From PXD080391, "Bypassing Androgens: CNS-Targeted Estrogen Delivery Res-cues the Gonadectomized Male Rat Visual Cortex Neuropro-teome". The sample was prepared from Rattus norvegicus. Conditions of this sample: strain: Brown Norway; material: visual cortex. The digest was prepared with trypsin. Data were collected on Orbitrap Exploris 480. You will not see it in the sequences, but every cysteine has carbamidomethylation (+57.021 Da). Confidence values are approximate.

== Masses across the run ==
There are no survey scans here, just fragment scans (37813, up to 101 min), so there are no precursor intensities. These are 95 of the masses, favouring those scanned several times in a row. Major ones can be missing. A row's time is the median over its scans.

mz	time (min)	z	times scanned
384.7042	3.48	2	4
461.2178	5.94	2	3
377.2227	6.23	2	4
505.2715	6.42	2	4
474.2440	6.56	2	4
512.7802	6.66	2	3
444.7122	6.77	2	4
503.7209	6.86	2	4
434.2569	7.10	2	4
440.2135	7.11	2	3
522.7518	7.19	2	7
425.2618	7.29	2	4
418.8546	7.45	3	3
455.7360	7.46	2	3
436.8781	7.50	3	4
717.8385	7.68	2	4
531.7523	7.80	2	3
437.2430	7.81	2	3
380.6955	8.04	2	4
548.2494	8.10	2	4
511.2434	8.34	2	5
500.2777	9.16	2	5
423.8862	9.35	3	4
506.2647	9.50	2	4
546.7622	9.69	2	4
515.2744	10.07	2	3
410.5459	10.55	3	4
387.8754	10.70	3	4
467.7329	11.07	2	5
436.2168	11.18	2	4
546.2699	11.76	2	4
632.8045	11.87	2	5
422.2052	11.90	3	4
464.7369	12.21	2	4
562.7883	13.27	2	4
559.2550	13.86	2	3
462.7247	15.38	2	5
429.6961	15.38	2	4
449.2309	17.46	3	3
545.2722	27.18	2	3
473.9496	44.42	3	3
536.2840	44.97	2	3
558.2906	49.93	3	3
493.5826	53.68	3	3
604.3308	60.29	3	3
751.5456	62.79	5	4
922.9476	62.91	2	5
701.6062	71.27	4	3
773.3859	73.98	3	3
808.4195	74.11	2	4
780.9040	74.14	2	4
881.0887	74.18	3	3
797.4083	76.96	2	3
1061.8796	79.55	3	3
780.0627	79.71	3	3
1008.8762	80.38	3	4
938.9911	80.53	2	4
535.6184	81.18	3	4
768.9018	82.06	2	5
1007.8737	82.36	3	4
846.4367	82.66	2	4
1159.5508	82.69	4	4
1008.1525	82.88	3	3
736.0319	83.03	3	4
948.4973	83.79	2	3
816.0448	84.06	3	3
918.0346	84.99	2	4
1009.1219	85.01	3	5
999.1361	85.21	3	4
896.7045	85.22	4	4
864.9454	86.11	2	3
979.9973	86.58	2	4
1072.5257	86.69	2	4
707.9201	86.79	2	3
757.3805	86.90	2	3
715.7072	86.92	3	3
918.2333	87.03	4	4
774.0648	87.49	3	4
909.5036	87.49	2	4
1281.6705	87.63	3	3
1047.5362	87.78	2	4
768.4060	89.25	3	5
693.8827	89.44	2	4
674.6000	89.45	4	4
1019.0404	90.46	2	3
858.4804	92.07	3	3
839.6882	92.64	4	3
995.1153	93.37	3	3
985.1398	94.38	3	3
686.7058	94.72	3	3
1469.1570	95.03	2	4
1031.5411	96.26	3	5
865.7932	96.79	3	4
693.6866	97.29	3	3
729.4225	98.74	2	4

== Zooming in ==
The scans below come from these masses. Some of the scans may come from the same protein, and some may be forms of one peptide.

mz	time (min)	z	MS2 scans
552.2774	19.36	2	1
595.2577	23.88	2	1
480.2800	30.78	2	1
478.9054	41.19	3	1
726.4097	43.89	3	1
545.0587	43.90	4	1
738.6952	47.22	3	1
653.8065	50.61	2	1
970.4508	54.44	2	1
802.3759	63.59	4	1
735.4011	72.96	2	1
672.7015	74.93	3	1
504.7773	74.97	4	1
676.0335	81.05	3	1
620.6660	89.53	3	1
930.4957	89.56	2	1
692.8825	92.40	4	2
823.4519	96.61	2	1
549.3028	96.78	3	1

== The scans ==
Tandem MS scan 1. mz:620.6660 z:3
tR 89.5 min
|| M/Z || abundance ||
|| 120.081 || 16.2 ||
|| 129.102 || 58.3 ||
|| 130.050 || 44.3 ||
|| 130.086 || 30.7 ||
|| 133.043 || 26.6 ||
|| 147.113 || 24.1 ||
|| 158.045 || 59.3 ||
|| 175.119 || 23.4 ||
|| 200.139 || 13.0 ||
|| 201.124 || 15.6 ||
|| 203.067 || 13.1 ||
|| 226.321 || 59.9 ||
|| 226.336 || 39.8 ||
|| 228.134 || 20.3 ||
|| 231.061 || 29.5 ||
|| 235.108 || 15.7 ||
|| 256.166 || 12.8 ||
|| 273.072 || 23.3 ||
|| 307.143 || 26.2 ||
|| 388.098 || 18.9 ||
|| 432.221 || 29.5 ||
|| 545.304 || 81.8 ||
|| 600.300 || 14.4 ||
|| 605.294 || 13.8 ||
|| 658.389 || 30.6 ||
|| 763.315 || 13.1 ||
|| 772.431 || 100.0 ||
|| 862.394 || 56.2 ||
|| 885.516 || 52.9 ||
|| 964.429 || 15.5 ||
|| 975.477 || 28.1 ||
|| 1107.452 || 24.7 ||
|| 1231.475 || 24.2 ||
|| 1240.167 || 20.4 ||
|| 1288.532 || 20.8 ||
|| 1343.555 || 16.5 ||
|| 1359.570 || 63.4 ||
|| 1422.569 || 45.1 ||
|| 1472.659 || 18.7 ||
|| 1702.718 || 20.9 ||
Best match: DFKVDQEIINIIQER
How sure: confident
Also possible: -
Protein: NADH dehydrogenase [ubiquinone] 1 beta subcomplex subunit 10 (Ndufb10, A6HCX0)
Explained peaks: y(1) 175.119, y(3) 432.221, y(4) 545.304, y(5) 658.389, y(6) 772.431, y(7) 885.516, b(5) 605.294, b(7) 862.394, b(8) 975.477, a(2) 235.108, Imm-F 120.081

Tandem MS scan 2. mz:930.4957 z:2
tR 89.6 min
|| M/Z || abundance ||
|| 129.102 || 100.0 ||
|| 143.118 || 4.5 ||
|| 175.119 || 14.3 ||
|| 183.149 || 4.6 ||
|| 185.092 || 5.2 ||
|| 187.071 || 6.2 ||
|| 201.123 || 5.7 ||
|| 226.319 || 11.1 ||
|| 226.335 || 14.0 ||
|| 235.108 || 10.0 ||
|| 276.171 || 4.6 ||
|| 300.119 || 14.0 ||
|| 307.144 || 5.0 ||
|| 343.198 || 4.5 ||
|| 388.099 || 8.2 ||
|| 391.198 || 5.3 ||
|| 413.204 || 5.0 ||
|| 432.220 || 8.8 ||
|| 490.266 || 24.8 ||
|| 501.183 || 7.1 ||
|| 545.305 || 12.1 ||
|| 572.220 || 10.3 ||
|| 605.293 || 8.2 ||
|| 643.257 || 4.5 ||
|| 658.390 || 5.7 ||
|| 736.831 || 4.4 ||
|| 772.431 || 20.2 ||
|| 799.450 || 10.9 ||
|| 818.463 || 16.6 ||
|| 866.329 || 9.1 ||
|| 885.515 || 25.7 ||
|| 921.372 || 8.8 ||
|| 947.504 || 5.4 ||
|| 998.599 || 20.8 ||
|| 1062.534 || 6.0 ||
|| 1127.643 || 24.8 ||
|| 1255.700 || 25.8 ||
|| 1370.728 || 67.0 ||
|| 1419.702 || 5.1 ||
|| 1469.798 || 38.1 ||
The same neutral mass as scan 1, in a different charge state and at about the same time. Shared peaks include that scan's b(5), y(1), y(3), y(4), y(5), y(6) and y(7).
Best match: DFKVDQEIINIIQER
How sure: confident
Also possible: -
Protein: NADH dehydrogenase [ubiquinone] 1 beta subcomplex subunit 10 (Ndufb10, A6HCX0)
Explained peaks: y(1) 175.119, y(3) 432.220, y(4) 545.305, y(5) 658.390, y(6) 772.431, y(7) 885.515, y(8) 998.599, y(9) 1127.643, y(10) 1255.700, y(11) 1370.728, y(12) 1469.798, y(13)²⁺ 799.450, b(3) 391.198, b(4) 490.266, b(5) 605.293, a(2) 235.108, int FK 276.171, int KVD 343.198

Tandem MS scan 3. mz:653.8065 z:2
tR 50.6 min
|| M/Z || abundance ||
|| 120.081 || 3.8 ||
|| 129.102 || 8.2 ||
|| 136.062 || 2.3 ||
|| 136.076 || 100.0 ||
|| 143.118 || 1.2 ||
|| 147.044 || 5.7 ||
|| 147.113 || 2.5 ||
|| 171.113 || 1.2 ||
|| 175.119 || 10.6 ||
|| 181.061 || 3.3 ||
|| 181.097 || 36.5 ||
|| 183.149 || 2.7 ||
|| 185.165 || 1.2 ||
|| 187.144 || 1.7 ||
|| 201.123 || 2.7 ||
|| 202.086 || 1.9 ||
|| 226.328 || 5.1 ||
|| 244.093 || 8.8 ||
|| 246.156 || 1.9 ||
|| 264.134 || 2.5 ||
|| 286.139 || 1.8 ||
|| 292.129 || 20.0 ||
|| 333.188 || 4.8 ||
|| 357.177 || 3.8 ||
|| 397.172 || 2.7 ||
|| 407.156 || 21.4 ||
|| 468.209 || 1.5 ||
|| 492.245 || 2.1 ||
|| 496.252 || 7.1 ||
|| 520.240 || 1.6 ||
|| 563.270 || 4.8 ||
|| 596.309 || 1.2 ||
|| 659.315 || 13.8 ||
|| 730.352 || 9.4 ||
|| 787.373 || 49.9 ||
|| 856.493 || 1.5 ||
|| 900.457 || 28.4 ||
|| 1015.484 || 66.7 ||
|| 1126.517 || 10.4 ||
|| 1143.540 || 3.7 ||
Best match: YQDLGAYYSAR
How sure: confident
Also possible: -
Protein: NADH dehydrogenase [ubiquinone] 1 beta subcomplex subunit 10 (Ndufb10, A6HCX0)
Explained peaks: y(1) 175.119, y(2) 246.156, y(3) 333.188, y(4) 496.252, y(5) 659.315, y(6) 730.352, y(7) 787.373, y(8) 900.457, y(9) 1015.484, y(10) 1143.540, b(2) 292.129, b(3) 407.156, b(4) 520.240, y(10)-NH3 1126.517, y(10)-H2O²⁺ 563.270, a(2) 264.134, a(4) 492.245, int LG-CO 143.118, int LG 171.113, int QD 244.093, int DLG 286.139, int QDL 357.177, Imm-Y 136.076

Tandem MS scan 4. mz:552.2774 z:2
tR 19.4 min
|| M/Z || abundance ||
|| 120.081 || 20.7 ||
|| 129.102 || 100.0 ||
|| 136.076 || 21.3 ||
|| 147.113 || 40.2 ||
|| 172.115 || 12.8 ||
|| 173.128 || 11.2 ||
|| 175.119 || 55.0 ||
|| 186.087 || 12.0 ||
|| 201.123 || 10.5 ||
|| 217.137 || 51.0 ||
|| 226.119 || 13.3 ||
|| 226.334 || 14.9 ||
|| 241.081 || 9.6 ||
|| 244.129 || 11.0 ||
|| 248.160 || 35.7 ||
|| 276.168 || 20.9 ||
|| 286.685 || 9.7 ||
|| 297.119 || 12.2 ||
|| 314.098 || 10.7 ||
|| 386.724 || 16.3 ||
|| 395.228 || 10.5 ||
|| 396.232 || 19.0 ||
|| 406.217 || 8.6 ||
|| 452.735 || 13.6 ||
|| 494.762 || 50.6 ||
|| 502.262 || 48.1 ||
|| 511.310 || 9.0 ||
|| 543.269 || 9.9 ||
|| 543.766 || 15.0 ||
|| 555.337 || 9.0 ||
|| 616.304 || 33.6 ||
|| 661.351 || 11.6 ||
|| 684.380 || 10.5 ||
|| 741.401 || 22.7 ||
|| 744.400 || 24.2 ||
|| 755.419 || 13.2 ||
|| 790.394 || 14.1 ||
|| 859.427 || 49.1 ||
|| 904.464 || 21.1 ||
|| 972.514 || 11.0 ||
Best match: MLDKNPETR
How sure: confident
Also possible: -
Protein: Calcium/calmodulin-dependent protein kinase kinase 1 (Camkk1, P97756)
Explained peaks: y(1) 175.119, y(2) 276.168, y(4) 502.262, y(5) 616.304, y(6) 744.400, y(7) 859.427, y(8) 972.514, a(2) 217.137, parent-H2O²⁺ 543.269, parent-NH3²⁺ 543.766

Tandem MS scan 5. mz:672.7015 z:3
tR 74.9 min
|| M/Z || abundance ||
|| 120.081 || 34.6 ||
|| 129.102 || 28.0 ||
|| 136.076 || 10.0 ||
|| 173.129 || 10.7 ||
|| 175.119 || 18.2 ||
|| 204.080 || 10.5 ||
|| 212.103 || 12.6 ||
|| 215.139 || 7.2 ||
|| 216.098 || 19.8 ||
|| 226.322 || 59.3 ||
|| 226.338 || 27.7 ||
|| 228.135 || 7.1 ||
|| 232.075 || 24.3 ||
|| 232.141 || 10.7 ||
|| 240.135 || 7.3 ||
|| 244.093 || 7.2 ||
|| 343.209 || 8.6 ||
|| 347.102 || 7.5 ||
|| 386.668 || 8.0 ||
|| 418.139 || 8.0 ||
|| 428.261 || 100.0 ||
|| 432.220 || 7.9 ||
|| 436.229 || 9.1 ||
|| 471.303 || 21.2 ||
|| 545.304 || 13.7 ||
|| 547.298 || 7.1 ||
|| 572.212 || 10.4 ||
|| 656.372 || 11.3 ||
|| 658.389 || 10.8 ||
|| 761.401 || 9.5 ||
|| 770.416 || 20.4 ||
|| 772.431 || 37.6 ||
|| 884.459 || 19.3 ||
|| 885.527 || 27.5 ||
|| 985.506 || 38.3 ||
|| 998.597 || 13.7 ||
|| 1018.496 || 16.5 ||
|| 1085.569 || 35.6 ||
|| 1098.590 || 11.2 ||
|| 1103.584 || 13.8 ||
Relative to scan 2, this peptide measures about 156.11 Da heavier. Recurring here: that scan's y(1), y(3), y(4), y(5), y(6) and y(8). Moved by the same mass: scan 2's b(3) to 547.298 (b(4) here), b(5) to 761.401 (b(6) here).
Best match: RDFKVDQEIINIIQER
How sure: confident
Also possible: -
Protein: NADH dehydrogenase [ubiquinone] 1 beta subcomplex subunit 10 (Ndufb10, A6HCX0)
Explained peaks: y(1) 175.119, y(3) 432.220, y(4) 545.304, y(5) 658.389, y(6) 772.431, y(8) 998.597, b(4) 547.298, b(6) 761.401, b(8) 1018.496, b(7)-H2O²⁺ 436.229, Imm-F 120.081
Looks chimeric with: ACADATLSQITNNIDPVGR [z=3] - b(2) 232.075, y(2) 232.141, b(4) 418.139, y(4) 428.261, y(6) 656.372, y(7) 770.416, y(8) 884.459, y(9) 985.506, y(10) 1098.590

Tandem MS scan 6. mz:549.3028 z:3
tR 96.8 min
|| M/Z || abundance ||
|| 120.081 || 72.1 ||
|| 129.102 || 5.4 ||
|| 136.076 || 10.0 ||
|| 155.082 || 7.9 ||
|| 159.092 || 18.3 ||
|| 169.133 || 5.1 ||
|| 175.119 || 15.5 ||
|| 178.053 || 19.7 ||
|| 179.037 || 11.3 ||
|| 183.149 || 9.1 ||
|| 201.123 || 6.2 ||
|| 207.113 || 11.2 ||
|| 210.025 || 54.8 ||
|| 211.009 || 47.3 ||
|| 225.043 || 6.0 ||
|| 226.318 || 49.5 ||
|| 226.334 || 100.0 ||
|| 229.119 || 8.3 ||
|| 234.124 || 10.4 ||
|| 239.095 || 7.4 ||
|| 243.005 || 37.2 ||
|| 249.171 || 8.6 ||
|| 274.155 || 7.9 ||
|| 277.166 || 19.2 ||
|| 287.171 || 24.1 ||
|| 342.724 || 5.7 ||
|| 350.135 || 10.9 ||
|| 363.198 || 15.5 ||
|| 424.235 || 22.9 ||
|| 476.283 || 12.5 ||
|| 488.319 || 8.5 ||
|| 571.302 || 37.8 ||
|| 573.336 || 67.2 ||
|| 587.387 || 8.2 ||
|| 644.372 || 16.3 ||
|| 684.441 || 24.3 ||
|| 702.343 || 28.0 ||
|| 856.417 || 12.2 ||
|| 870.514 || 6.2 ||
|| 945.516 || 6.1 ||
Best match: AYDLVVDWPVTLVR
How sure: fairly confident
Also possible: -
Protein: NADH dehydrogenase [ubiquinone] 1 beta subcomplex subunit 10 (Ndufb10, A6HCX0)
Explained peaks: y(1) 175.119, y(4) 488.319, y(5) 587.387, y(6) 684.441, y(6)²⁺ 342.724, y(7) 870.514, b(3) 350.135, a(2) 207.113, Imm-Y 136.076, Imm-W 159.092

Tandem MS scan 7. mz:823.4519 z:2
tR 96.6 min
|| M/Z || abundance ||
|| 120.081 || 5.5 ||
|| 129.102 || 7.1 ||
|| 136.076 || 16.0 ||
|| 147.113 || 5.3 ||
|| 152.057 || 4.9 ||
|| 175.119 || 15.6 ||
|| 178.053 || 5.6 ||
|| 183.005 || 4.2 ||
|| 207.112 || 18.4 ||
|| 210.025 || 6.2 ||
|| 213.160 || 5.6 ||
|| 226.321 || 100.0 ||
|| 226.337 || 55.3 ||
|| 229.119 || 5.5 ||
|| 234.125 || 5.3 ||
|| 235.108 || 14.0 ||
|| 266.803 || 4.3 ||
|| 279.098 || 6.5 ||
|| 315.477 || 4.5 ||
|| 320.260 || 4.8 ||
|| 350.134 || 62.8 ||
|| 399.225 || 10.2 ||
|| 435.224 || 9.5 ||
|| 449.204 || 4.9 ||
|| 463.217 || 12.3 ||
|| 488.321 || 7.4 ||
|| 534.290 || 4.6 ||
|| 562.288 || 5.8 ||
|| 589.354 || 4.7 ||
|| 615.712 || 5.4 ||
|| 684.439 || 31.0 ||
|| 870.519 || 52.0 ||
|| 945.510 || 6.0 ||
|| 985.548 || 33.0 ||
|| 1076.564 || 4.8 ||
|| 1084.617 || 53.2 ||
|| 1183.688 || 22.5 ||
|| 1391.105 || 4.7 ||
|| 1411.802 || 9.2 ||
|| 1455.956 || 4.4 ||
The same neutral mass as scan 6, at another charge and at about the same time. The peaks in common include that scan's b(3), y(1), y(4), y(6) and y(7).
Best match: AYDLVVDWPVTLVR
How sure: confident
Also possible: -
Protein: NADH dehydrogenase [ubiquinone] 1 beta subcomplex subunit 10 (Ndufb10, A6HCX0)
Explained peaks: y(1) 175.119, y(4) 488.321, y(6) 684.439, y(7) 870.519, y(8) 985.548, y(9) 1084.617, y(10) 1183.688, y(12) 1411.802, b(2) 235.108, b(3) 350.134, b(4) 463.217, b(5) 562.288, a(2) 207.112, a(4) 435.224, a(5) 534.290, int LV 213.160, int DL 229.119, int YD 279.098, Imm-Y 136.076

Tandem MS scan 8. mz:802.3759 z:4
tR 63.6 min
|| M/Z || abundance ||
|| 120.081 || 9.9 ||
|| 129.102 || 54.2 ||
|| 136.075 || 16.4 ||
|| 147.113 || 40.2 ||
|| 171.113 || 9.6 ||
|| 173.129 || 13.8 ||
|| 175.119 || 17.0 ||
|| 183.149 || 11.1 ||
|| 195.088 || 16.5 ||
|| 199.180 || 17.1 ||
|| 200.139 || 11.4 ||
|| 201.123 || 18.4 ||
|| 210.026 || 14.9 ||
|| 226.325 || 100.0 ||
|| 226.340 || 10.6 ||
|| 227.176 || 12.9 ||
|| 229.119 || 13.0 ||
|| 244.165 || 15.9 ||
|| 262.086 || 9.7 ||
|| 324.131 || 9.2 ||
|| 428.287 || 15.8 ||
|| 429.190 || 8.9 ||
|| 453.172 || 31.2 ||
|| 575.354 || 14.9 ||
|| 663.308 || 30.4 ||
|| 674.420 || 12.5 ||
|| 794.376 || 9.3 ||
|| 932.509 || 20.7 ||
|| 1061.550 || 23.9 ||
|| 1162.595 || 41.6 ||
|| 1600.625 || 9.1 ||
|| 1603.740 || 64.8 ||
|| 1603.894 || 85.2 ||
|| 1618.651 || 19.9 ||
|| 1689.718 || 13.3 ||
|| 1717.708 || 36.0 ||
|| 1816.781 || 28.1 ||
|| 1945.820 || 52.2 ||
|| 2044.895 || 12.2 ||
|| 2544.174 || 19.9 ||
Best match: HGEEPLPSEEEHCSVVEVTEEEVKNSVK
How sure: confident
Also possible: -
Protein: Calcium/calmodulin-dependent protein kinase kinase 1 (Camkk1, P97756)
Explained peaks: y(1) 147.113, y(5) 575.354, y(6) 674.420, y(8) 932.509, y(9) 1061.550, y(10) 1162.595, y(22) 2544.174, b(2) 195.088, b(3) 324.131, b(4) 453.172, b(6) 663.308, b(14) 1618.651, b(15) 1717.708, b(16) 1816.781, b(17) 1945.820, b(18) 2044.895, y(1)-H2O 129.102, b(14)-H2O 1600.625, a(15) 1689.718, parent²⁺ 1603.740, int VT-CO 173.129, int VT 201.123, int VE 229.119

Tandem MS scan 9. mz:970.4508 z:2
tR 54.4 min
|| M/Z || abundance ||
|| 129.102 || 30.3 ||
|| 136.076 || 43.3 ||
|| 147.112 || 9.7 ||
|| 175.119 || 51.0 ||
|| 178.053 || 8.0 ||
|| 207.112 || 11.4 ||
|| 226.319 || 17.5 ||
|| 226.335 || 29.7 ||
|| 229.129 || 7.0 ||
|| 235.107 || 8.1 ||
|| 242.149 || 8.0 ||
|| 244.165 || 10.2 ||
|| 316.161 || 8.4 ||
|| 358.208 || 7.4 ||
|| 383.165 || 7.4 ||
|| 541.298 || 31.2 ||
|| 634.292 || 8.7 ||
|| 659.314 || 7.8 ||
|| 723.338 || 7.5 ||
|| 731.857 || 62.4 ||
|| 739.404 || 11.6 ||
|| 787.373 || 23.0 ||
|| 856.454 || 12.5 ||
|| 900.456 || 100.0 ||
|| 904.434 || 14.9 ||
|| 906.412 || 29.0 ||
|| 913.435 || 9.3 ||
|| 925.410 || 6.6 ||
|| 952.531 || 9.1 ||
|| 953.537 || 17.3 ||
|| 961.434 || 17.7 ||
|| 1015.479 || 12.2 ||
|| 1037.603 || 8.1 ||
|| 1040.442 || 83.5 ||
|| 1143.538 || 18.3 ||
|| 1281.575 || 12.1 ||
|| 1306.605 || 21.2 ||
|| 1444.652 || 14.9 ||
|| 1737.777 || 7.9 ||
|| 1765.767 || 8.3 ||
Against scan 3, the neutral mass is about 633.29 Da heavier. Shared peaks include that scan's y(1), y(5), y(7), y(8), y(9) and y(10). Shifted by that mass: that scan's b(2) to 925.410 (b(7) here), b(3) to 1040.442 (b(8) here).
Best match: AYQDRYQDLGAYYSAR
How sure: confident
Also possible: -
Protein: NADH dehydrogenase [ubiquinone] 1 beta subcomplex subunit 10 (Ndufb10, A6HCX0)
Explained peaks: y(1) 175.119, y(5) 659.314, y(7) 787.373, y(8) 900.456, y(9) 1015.479, y(10) 1143.538, y(11) 1306.605, y(12)²⁺ 731.857, b(2) 235.107, b(5) 634.292, b(7) 925.410, b(8) 1040.442, b(11) 1281.575, b(12) 1444.652, b(15) 1765.767, y(2)-NH3 229.129, y(3)-NH3 316.161, y(12)-NH3²⁺ 723.338, a(2) 207.112, a(15) 1737.777, parent-H2O²⁺ 961.434, int LGA 242.149, Imm-Y 136.076

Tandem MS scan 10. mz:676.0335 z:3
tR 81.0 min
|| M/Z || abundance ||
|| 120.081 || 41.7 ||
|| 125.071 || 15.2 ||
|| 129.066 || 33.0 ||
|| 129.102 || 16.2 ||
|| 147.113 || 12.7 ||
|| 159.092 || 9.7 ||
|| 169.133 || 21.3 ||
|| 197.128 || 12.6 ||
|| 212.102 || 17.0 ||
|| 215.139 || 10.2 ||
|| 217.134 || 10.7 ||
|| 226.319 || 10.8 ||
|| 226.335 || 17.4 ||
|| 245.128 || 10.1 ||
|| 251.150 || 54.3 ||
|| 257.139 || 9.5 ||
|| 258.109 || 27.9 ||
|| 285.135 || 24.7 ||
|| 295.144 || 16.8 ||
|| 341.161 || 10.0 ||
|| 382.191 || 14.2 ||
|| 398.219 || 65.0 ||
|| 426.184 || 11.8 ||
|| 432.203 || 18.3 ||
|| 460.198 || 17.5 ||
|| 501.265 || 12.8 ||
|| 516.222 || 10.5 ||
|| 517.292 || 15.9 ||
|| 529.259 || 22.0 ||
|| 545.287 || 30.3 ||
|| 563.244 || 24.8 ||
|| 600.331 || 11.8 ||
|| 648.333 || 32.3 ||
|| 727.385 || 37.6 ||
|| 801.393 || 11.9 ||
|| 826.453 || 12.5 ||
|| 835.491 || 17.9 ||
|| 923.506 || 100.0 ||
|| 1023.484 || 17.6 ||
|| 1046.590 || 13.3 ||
Best match: TPAPSPQTSIPNPITYLTK
How sure: tentative
Also possible: -
Protein: NADH dehydrogenase [ubiquinone] 1 beta subcomplex subunit 10 (Ndufb10, A6HCX0), if the peptide is right
Explained peaks: y(1) 147.113, y(7) 835.491, y(9) 1046.590, y(1)-H2O 129.102
Looks chimeric with: GAEIVADTFRDFAVSTVPVSGASHLR [z=4] - b(2) 129.066, b(3) 258.109, y(7) 727.385, y(8) 826.453, y(9) 923.506

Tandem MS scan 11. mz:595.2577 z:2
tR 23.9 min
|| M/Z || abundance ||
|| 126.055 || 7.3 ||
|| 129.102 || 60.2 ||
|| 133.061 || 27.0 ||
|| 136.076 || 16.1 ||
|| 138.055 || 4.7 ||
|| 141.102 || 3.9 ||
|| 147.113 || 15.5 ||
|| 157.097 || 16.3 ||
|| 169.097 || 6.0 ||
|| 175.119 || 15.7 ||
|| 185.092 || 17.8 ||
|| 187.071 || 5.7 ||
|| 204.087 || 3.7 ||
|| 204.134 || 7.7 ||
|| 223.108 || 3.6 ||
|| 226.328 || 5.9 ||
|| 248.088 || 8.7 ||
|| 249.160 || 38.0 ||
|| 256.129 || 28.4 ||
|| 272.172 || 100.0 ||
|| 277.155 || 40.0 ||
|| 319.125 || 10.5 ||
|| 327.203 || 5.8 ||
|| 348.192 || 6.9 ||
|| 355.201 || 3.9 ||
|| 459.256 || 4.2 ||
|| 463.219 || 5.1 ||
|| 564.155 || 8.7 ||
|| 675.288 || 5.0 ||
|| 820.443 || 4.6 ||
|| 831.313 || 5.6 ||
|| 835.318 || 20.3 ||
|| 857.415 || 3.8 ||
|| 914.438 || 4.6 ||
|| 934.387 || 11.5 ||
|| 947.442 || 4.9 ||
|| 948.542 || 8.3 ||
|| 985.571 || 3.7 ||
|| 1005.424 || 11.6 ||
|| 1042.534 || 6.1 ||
Best match: SPAVCCQDPR
How sure: confident
Also possible: -
Protein: Calcium/calmodulin-dependent protein kinase kinase 1 (Camkk1, P97756)
Explained peaks: y(1) 175.119, y(2) 272.172, y(5) 675.288, y(6) 835.318, y(7) 934.387, y(8) 1005.424, b(2) 185.092, b(3) 256.129, b(4) 355.201, a(2) 157.097, a(4) 327.203, int PA-CO 141.102, int PA 169.097, int CCQD 564.155

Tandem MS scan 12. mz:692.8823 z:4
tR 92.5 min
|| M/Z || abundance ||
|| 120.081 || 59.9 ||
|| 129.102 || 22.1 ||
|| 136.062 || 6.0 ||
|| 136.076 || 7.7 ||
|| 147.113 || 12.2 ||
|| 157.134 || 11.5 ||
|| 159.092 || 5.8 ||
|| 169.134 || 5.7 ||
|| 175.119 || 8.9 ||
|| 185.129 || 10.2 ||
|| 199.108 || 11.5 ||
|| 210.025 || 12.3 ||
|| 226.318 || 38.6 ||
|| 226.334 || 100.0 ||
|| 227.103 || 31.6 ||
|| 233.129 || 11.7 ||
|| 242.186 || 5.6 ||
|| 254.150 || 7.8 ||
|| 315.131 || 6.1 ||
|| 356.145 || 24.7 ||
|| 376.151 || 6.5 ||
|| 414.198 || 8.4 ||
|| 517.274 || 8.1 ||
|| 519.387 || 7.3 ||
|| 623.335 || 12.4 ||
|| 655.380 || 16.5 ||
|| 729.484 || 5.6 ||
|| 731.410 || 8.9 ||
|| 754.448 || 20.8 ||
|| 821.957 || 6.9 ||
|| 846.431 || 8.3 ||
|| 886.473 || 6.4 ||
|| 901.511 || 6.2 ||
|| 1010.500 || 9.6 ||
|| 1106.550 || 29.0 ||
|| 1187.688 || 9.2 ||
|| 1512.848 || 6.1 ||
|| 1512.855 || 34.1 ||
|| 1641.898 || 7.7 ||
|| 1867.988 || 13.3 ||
Best match: IKNEAVVFPEEPEVSEELKDLILK
How sure: fairly confident
Also possible: -
Protein: Calcium/calmodulin-dependent protein kinase kinase 1 (Camkk1, P97756)
Explained peaks: y(1) 147.113, y(6) 729.484, y(10) 1187.688, y(13) 1512.855, y(14) 1641.898, y(16) 1867.988, y(16)³⁺ 623.335, b(2) 242.186, b(6) 655.380, b(7) 754.448, b(8) 901.511, y(1)-H2O 129.102, int NEA 315.131, int PEE 356.145, int NEAV 414.198, Imm-F 120.081

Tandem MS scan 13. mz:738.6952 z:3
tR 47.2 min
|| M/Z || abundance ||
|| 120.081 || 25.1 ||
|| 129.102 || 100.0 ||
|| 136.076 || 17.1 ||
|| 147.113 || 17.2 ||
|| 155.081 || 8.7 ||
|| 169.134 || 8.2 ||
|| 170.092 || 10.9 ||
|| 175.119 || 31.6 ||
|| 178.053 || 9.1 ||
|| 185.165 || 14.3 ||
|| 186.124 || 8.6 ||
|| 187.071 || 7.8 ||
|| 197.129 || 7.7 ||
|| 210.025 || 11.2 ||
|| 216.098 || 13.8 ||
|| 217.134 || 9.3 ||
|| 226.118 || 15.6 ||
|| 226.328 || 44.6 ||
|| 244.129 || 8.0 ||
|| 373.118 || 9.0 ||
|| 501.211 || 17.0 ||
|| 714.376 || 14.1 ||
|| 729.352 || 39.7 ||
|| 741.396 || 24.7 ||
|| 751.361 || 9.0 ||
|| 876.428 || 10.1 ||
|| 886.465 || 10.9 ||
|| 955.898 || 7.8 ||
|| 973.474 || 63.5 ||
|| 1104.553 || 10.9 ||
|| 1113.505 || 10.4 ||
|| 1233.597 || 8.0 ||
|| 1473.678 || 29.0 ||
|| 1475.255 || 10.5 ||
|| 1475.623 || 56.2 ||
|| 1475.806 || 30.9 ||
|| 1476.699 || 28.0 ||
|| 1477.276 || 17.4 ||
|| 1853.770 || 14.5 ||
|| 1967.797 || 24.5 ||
Best match: KGPVMEVPCDKPFPEEQAR
How sure: fairly confident
Also possible: -
Protein: Calcium/calmodulin-dependent protein kinase kinase 1 (Camkk1, P97756)
Explained peaks: y(1) 175.119, y(6) 729.352, y(7) 876.428, y(8) 973.474, y(12) 1473.678, b(2) 186.124, b(7) 741.396, b(10) 1113.505, int PCD 373.118, int PCDK 501.211, Imm-F 120.081

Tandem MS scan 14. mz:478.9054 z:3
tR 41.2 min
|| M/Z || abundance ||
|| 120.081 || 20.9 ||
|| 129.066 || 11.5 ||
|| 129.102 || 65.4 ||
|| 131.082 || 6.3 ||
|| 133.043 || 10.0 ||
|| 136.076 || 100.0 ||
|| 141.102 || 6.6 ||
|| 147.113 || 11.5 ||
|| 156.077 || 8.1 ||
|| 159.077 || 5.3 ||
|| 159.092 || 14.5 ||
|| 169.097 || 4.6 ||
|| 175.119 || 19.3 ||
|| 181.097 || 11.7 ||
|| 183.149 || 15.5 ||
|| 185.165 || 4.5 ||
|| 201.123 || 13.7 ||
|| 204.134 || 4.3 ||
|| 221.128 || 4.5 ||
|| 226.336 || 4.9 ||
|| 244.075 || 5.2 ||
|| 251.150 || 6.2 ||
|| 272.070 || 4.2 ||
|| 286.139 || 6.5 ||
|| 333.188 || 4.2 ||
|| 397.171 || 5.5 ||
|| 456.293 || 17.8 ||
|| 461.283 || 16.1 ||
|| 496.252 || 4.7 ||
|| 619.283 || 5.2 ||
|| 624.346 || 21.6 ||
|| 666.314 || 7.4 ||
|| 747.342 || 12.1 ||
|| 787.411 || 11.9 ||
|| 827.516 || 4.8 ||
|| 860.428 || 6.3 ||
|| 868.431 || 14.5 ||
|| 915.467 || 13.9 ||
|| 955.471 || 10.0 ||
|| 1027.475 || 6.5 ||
Compared with scan 3, the neutral mass is about 128.10 Da heavier. Shifted by that mass: that scan's y(3) to 461.283 (y(4) here), y(4) to 624.346 (y(5) here), y(5) to 787.411 (y(6) here), y(7) to 915.467 (y(8) here).
Best match: YQDLGAYYSARK
How sure: fairly confident
Also possible: -
Protein: NADH dehydrogenase [ubiquinone] 1 beta subcomplex subunit 10 (Ndufb10, A6HCX0)
Explained peaks: y(1) 147.113, y(4) 461.283, y(5) 624.346, y(6) 787.411, y(8) 915.467, y(1)-H2O 129.102, int DLG 286.139, Imm-Y 136.076

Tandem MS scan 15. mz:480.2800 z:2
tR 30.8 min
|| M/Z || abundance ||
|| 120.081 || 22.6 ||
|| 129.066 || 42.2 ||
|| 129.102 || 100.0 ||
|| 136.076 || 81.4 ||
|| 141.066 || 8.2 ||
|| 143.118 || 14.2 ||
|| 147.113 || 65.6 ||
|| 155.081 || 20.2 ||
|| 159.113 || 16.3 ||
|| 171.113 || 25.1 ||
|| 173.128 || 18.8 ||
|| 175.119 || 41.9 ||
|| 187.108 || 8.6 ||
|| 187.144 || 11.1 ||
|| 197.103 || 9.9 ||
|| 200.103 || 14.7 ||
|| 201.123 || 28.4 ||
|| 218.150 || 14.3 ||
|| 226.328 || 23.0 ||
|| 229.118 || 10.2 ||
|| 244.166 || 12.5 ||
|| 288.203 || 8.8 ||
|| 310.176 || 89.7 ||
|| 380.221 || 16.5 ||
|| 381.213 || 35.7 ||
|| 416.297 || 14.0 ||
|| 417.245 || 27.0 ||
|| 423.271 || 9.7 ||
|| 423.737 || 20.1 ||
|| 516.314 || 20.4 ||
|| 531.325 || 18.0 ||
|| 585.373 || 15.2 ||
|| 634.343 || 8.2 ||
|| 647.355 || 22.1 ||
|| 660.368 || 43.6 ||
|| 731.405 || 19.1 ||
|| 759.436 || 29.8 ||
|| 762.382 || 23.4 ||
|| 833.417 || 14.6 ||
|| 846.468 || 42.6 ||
Best match: LSVEDKIR
How sure: confident
Also possible: -
Protein: C-1-tetrahydrofolate synthase, cytoplasmic (Mthfd1, P27653)
Explained peaks: y(1) 175.119, y(2) 288.203, y(3) 416.297, y(4) 531.325, y(5) 660.368, y(6) 759.436, y(6)²⁺ 380.221, y(7) 846.468, y(7)²⁺ 423.737, b(2) 201.123, a(2) 173.128
Looks chimeric with: GAADMVAQAK [z=2] - b(2) 129.066, y(1) 147.113, b(3) 200.103, y(2) 218.150, y(4) 417.245, y(5) 516.314, y(6) 647.355, y(7) 762.382, y(8) 833.417

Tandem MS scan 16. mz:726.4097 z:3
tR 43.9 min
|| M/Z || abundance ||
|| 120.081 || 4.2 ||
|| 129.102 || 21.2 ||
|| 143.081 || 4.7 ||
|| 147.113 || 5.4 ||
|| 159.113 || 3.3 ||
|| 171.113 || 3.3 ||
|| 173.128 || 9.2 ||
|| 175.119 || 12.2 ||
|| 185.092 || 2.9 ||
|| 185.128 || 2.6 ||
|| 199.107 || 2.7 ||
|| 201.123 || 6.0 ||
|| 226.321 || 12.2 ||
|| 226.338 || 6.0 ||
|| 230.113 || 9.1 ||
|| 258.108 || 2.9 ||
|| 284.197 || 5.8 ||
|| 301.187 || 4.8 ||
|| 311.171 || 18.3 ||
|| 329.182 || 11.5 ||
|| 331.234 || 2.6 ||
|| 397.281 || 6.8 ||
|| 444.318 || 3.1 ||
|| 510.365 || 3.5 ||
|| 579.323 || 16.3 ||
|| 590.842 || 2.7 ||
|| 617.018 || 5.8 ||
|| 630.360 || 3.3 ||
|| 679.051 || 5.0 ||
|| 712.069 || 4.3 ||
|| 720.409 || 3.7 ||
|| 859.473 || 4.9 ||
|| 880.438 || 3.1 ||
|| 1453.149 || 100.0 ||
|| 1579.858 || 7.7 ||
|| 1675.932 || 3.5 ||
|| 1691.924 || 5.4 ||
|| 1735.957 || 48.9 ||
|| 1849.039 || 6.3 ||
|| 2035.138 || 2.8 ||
Best match: AASVIPGSASRPTPVRPSLSAR
How sure: fairly confident
Also possible: -
Protein: Calcium/calmodulin-dependent protein kinase kinase 1 (Camkk1, P97756)
Explained peaks: y(1) 175.119, y(6) 630.360, y(11)²⁺ 590.842, y(17) 1735.957, y(18) 1849.039, y(20) 2035.138, y(20)³⁺ 679.051, b(2) 143.081, b(3) 230.113, b(4) 329.182, y(17)-H2O²⁺ 859.473, b(4)-H2O 311.171, a(4) 301.187, parent-H2O³⁺ 720.409

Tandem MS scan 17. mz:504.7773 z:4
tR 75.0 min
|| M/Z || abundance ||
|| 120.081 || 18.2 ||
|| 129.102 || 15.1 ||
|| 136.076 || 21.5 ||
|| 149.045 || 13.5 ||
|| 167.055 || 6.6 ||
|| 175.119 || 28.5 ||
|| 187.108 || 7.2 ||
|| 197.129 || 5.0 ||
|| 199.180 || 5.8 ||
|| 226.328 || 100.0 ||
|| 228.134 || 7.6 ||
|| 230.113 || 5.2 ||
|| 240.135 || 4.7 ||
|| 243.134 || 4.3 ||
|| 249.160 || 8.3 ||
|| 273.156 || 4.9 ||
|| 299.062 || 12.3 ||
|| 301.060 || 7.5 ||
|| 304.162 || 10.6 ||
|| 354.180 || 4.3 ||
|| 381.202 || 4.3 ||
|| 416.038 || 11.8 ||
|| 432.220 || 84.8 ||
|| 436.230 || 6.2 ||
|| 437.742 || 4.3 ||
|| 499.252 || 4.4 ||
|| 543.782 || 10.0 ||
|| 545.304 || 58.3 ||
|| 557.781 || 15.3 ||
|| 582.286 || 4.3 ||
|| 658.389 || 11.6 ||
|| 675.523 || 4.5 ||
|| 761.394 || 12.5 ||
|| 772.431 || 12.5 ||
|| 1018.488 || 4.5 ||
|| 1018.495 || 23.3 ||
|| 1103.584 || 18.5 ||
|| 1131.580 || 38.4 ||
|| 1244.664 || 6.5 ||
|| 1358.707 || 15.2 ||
The same neutral mass as scan 5, in a different charge state and at about the same time. The peaks in common include that scan's b(6), b(8), y(1), y(3), y(4), y(5) and y(6).
Best match: RDFKVDQEIINIIQER
How sure: confident
Also possible: -
Protein: NADH dehydrogenase [ubiquinone] 1 beta subcomplex subunit 10 (Ndufb10, A6HCX0)
Explained peaks: y(1) 175.119, y(2) 304.162, y(3) 432.220, y(4) 545.304, y(4)²⁺ 273.156, y(5) 658.389, y(6) 772.431, b(6) 761.394, b(6)²⁺ 381.202, b(8) 1018.495, b(9) 1131.580, b(10) 1244.664, b(11) 1358.707, b(9)-NH3²⁺ 557.781, a(9) 1103.584, int IN 228.134, int EI 243.134, Imm-F 120.081

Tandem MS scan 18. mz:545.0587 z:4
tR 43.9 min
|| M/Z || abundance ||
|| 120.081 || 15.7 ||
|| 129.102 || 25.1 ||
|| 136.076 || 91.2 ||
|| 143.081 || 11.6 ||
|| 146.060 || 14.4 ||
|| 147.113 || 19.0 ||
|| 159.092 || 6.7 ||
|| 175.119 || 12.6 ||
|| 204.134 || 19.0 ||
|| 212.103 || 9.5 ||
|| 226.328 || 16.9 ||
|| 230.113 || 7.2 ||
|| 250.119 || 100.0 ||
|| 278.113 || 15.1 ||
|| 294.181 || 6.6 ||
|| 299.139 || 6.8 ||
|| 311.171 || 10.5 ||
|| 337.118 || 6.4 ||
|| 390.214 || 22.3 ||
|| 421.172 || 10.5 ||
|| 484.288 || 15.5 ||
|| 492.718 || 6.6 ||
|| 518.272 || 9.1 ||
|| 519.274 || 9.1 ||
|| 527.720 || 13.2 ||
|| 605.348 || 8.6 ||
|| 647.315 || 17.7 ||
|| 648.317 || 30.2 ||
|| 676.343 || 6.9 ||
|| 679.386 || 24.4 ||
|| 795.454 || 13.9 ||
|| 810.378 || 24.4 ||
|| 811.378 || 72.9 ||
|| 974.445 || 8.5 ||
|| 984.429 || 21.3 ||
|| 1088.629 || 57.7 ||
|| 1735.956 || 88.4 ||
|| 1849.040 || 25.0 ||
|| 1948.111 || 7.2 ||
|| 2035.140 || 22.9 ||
Same neutral mass as scan 16, in a different charge state and at about the same time. The peaks in common include scan 16's b(2), b(3), y(1), y(17), y(18) and y(20).
Best match: AASVIPGSASRPTPVRPSLSAR
How sure: tentative
Also possible: -
Protein: Calcium/calmodulin-dependent protein kinase kinase 1 (Camkk1, P97756), if the peptide is right
Explained peaks: y(1) 175.119, y(17) 1735.956, y(18) 1849.040, y(19) 1948.111, y(20) 2035.140, b(2) 143.081, b(3) 230.113, b(3)-H2O 212.103, b(4)-H2O 311.171
Looks chimeric with: NYYEQWGK [z=2] - y(1) 147.113, y(2) 204.134, b(2) 278.113, y(3) 390.214, y(4) 518.272, y(5) 647.315, y(6) 810.378

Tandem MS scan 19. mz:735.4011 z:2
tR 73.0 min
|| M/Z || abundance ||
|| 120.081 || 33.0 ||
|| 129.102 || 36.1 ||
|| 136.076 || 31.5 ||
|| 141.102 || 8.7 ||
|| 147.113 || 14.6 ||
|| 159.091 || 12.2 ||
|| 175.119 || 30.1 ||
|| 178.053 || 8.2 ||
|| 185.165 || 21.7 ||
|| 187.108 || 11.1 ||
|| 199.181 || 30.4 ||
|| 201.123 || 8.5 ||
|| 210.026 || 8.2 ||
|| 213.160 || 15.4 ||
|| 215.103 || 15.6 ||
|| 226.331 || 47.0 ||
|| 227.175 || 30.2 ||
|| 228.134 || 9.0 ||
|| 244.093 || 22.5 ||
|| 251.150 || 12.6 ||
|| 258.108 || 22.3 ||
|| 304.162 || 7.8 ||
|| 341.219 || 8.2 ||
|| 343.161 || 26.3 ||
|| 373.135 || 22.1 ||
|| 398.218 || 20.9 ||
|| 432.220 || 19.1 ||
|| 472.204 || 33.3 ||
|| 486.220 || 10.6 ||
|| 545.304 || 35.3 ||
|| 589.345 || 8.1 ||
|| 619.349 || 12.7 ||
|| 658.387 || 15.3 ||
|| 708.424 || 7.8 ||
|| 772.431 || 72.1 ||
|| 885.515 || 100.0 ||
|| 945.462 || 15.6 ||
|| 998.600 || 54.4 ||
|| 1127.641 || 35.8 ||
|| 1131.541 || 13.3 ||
Against scan 1, this peptide measures about 390.19 Da lighter. Recurring here: that scan's y(1), y(3), y(4), y(5), y(6) and y(7). Moved by the same mass: that scan's b(5) to 215.103 (b(2) here), b(7) to 472.204 (b(4) here).
Best match: VDQEIINIIQER
How sure: confident
Also possible: -
Protein: NADH dehydrogenase [ubiquinone] 1 beta subcomplex subunit 10 (Ndufb10, A6HCX0)
Explained peaks: y(1) 175.119, y(2) 304.162, y(3) 432.220, y(4) 545.304, y(5) 658.387, y(6) 772.431, y(7) 885.515, y(8) 998.600, y(9) 1127.641, b(2) 215.103, b(3) 343.161, b(4) 472.204, y(10)-H2O²⁺ 619.349, a(2) 187.108, int II-CO 199.181, int II 227.175, int IN 228.134, int DQ 244.093, int QE 258.108, int IIN 341.219, int DQE 373.135, int DQEI 486.220

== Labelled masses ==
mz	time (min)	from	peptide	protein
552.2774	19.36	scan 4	MLDKNPETR	Camkk1
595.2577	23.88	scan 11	SPAVCCQDPR	Camkk1
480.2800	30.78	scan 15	LSVEDKIR	Mthfd1
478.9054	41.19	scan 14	YQDLGAYYSARK	Ndufb10
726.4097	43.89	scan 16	AASVIPGSASRPTPVRPSLSAR	Camkk1
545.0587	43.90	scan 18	AASVIPGSASRPTPVRPSLSAR (uncertain)	Camkk1, if the peptide is right
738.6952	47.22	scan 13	KGPVMEVPCDKPFPEEQAR	Camkk1
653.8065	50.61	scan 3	YQDLGAYYSAR	Ndufb10
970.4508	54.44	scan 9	AYQDRYQDLGAYYSAR	Ndufb10
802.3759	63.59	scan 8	HGEEPLPSEEEHCSVVEVTEEEVKNSVK	Camkk1
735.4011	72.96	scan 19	VDQEIINIIQER	Ndufb10
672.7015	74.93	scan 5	RDFKVDQEIINIIQER	Ndufb10
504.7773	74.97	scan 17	RDFKVDQEIINIIQER	Ndufb10
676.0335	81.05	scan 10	TPAPSPQTSIPNPITYLTK (uncertain)	Ndufb10, if the peptide is right
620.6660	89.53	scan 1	DFKVDQEIINIIQER	Ndufb10
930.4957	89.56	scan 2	DFKVDQEIINIIQER	Ndufb10
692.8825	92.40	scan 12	IKNEAVVFPEEPEVSEELKDLILK	Camkk1
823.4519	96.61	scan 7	AYDLVVDWPVTLVR	Ndufb10
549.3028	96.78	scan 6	AYDLVVDWPVTLVR	Ndufb10

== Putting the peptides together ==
- Scans 1, 2, 3, 5, 6, 7, 9, 14, 17 and 19: 7 peptides of NADH dehydrogenase [ubiquinone] 1 beta subcomplex subunit 10 (Ndufb10, A6HCX0). These scans cover residues 36-49, 94-109 and 138-154 of its 176 residues. Scan 10 may belong here too.
- Scans 4, 8, 11, 12, 13 and 16: 6 peptides of Calcium/calmodulin-dependent protein kinase kinase 1 (Camkk1, P97756). These scans cover residues 4-13, 50-71, 235-253, 365-397 and 412-439 of its 505 residues. Scan 18 may belong here too.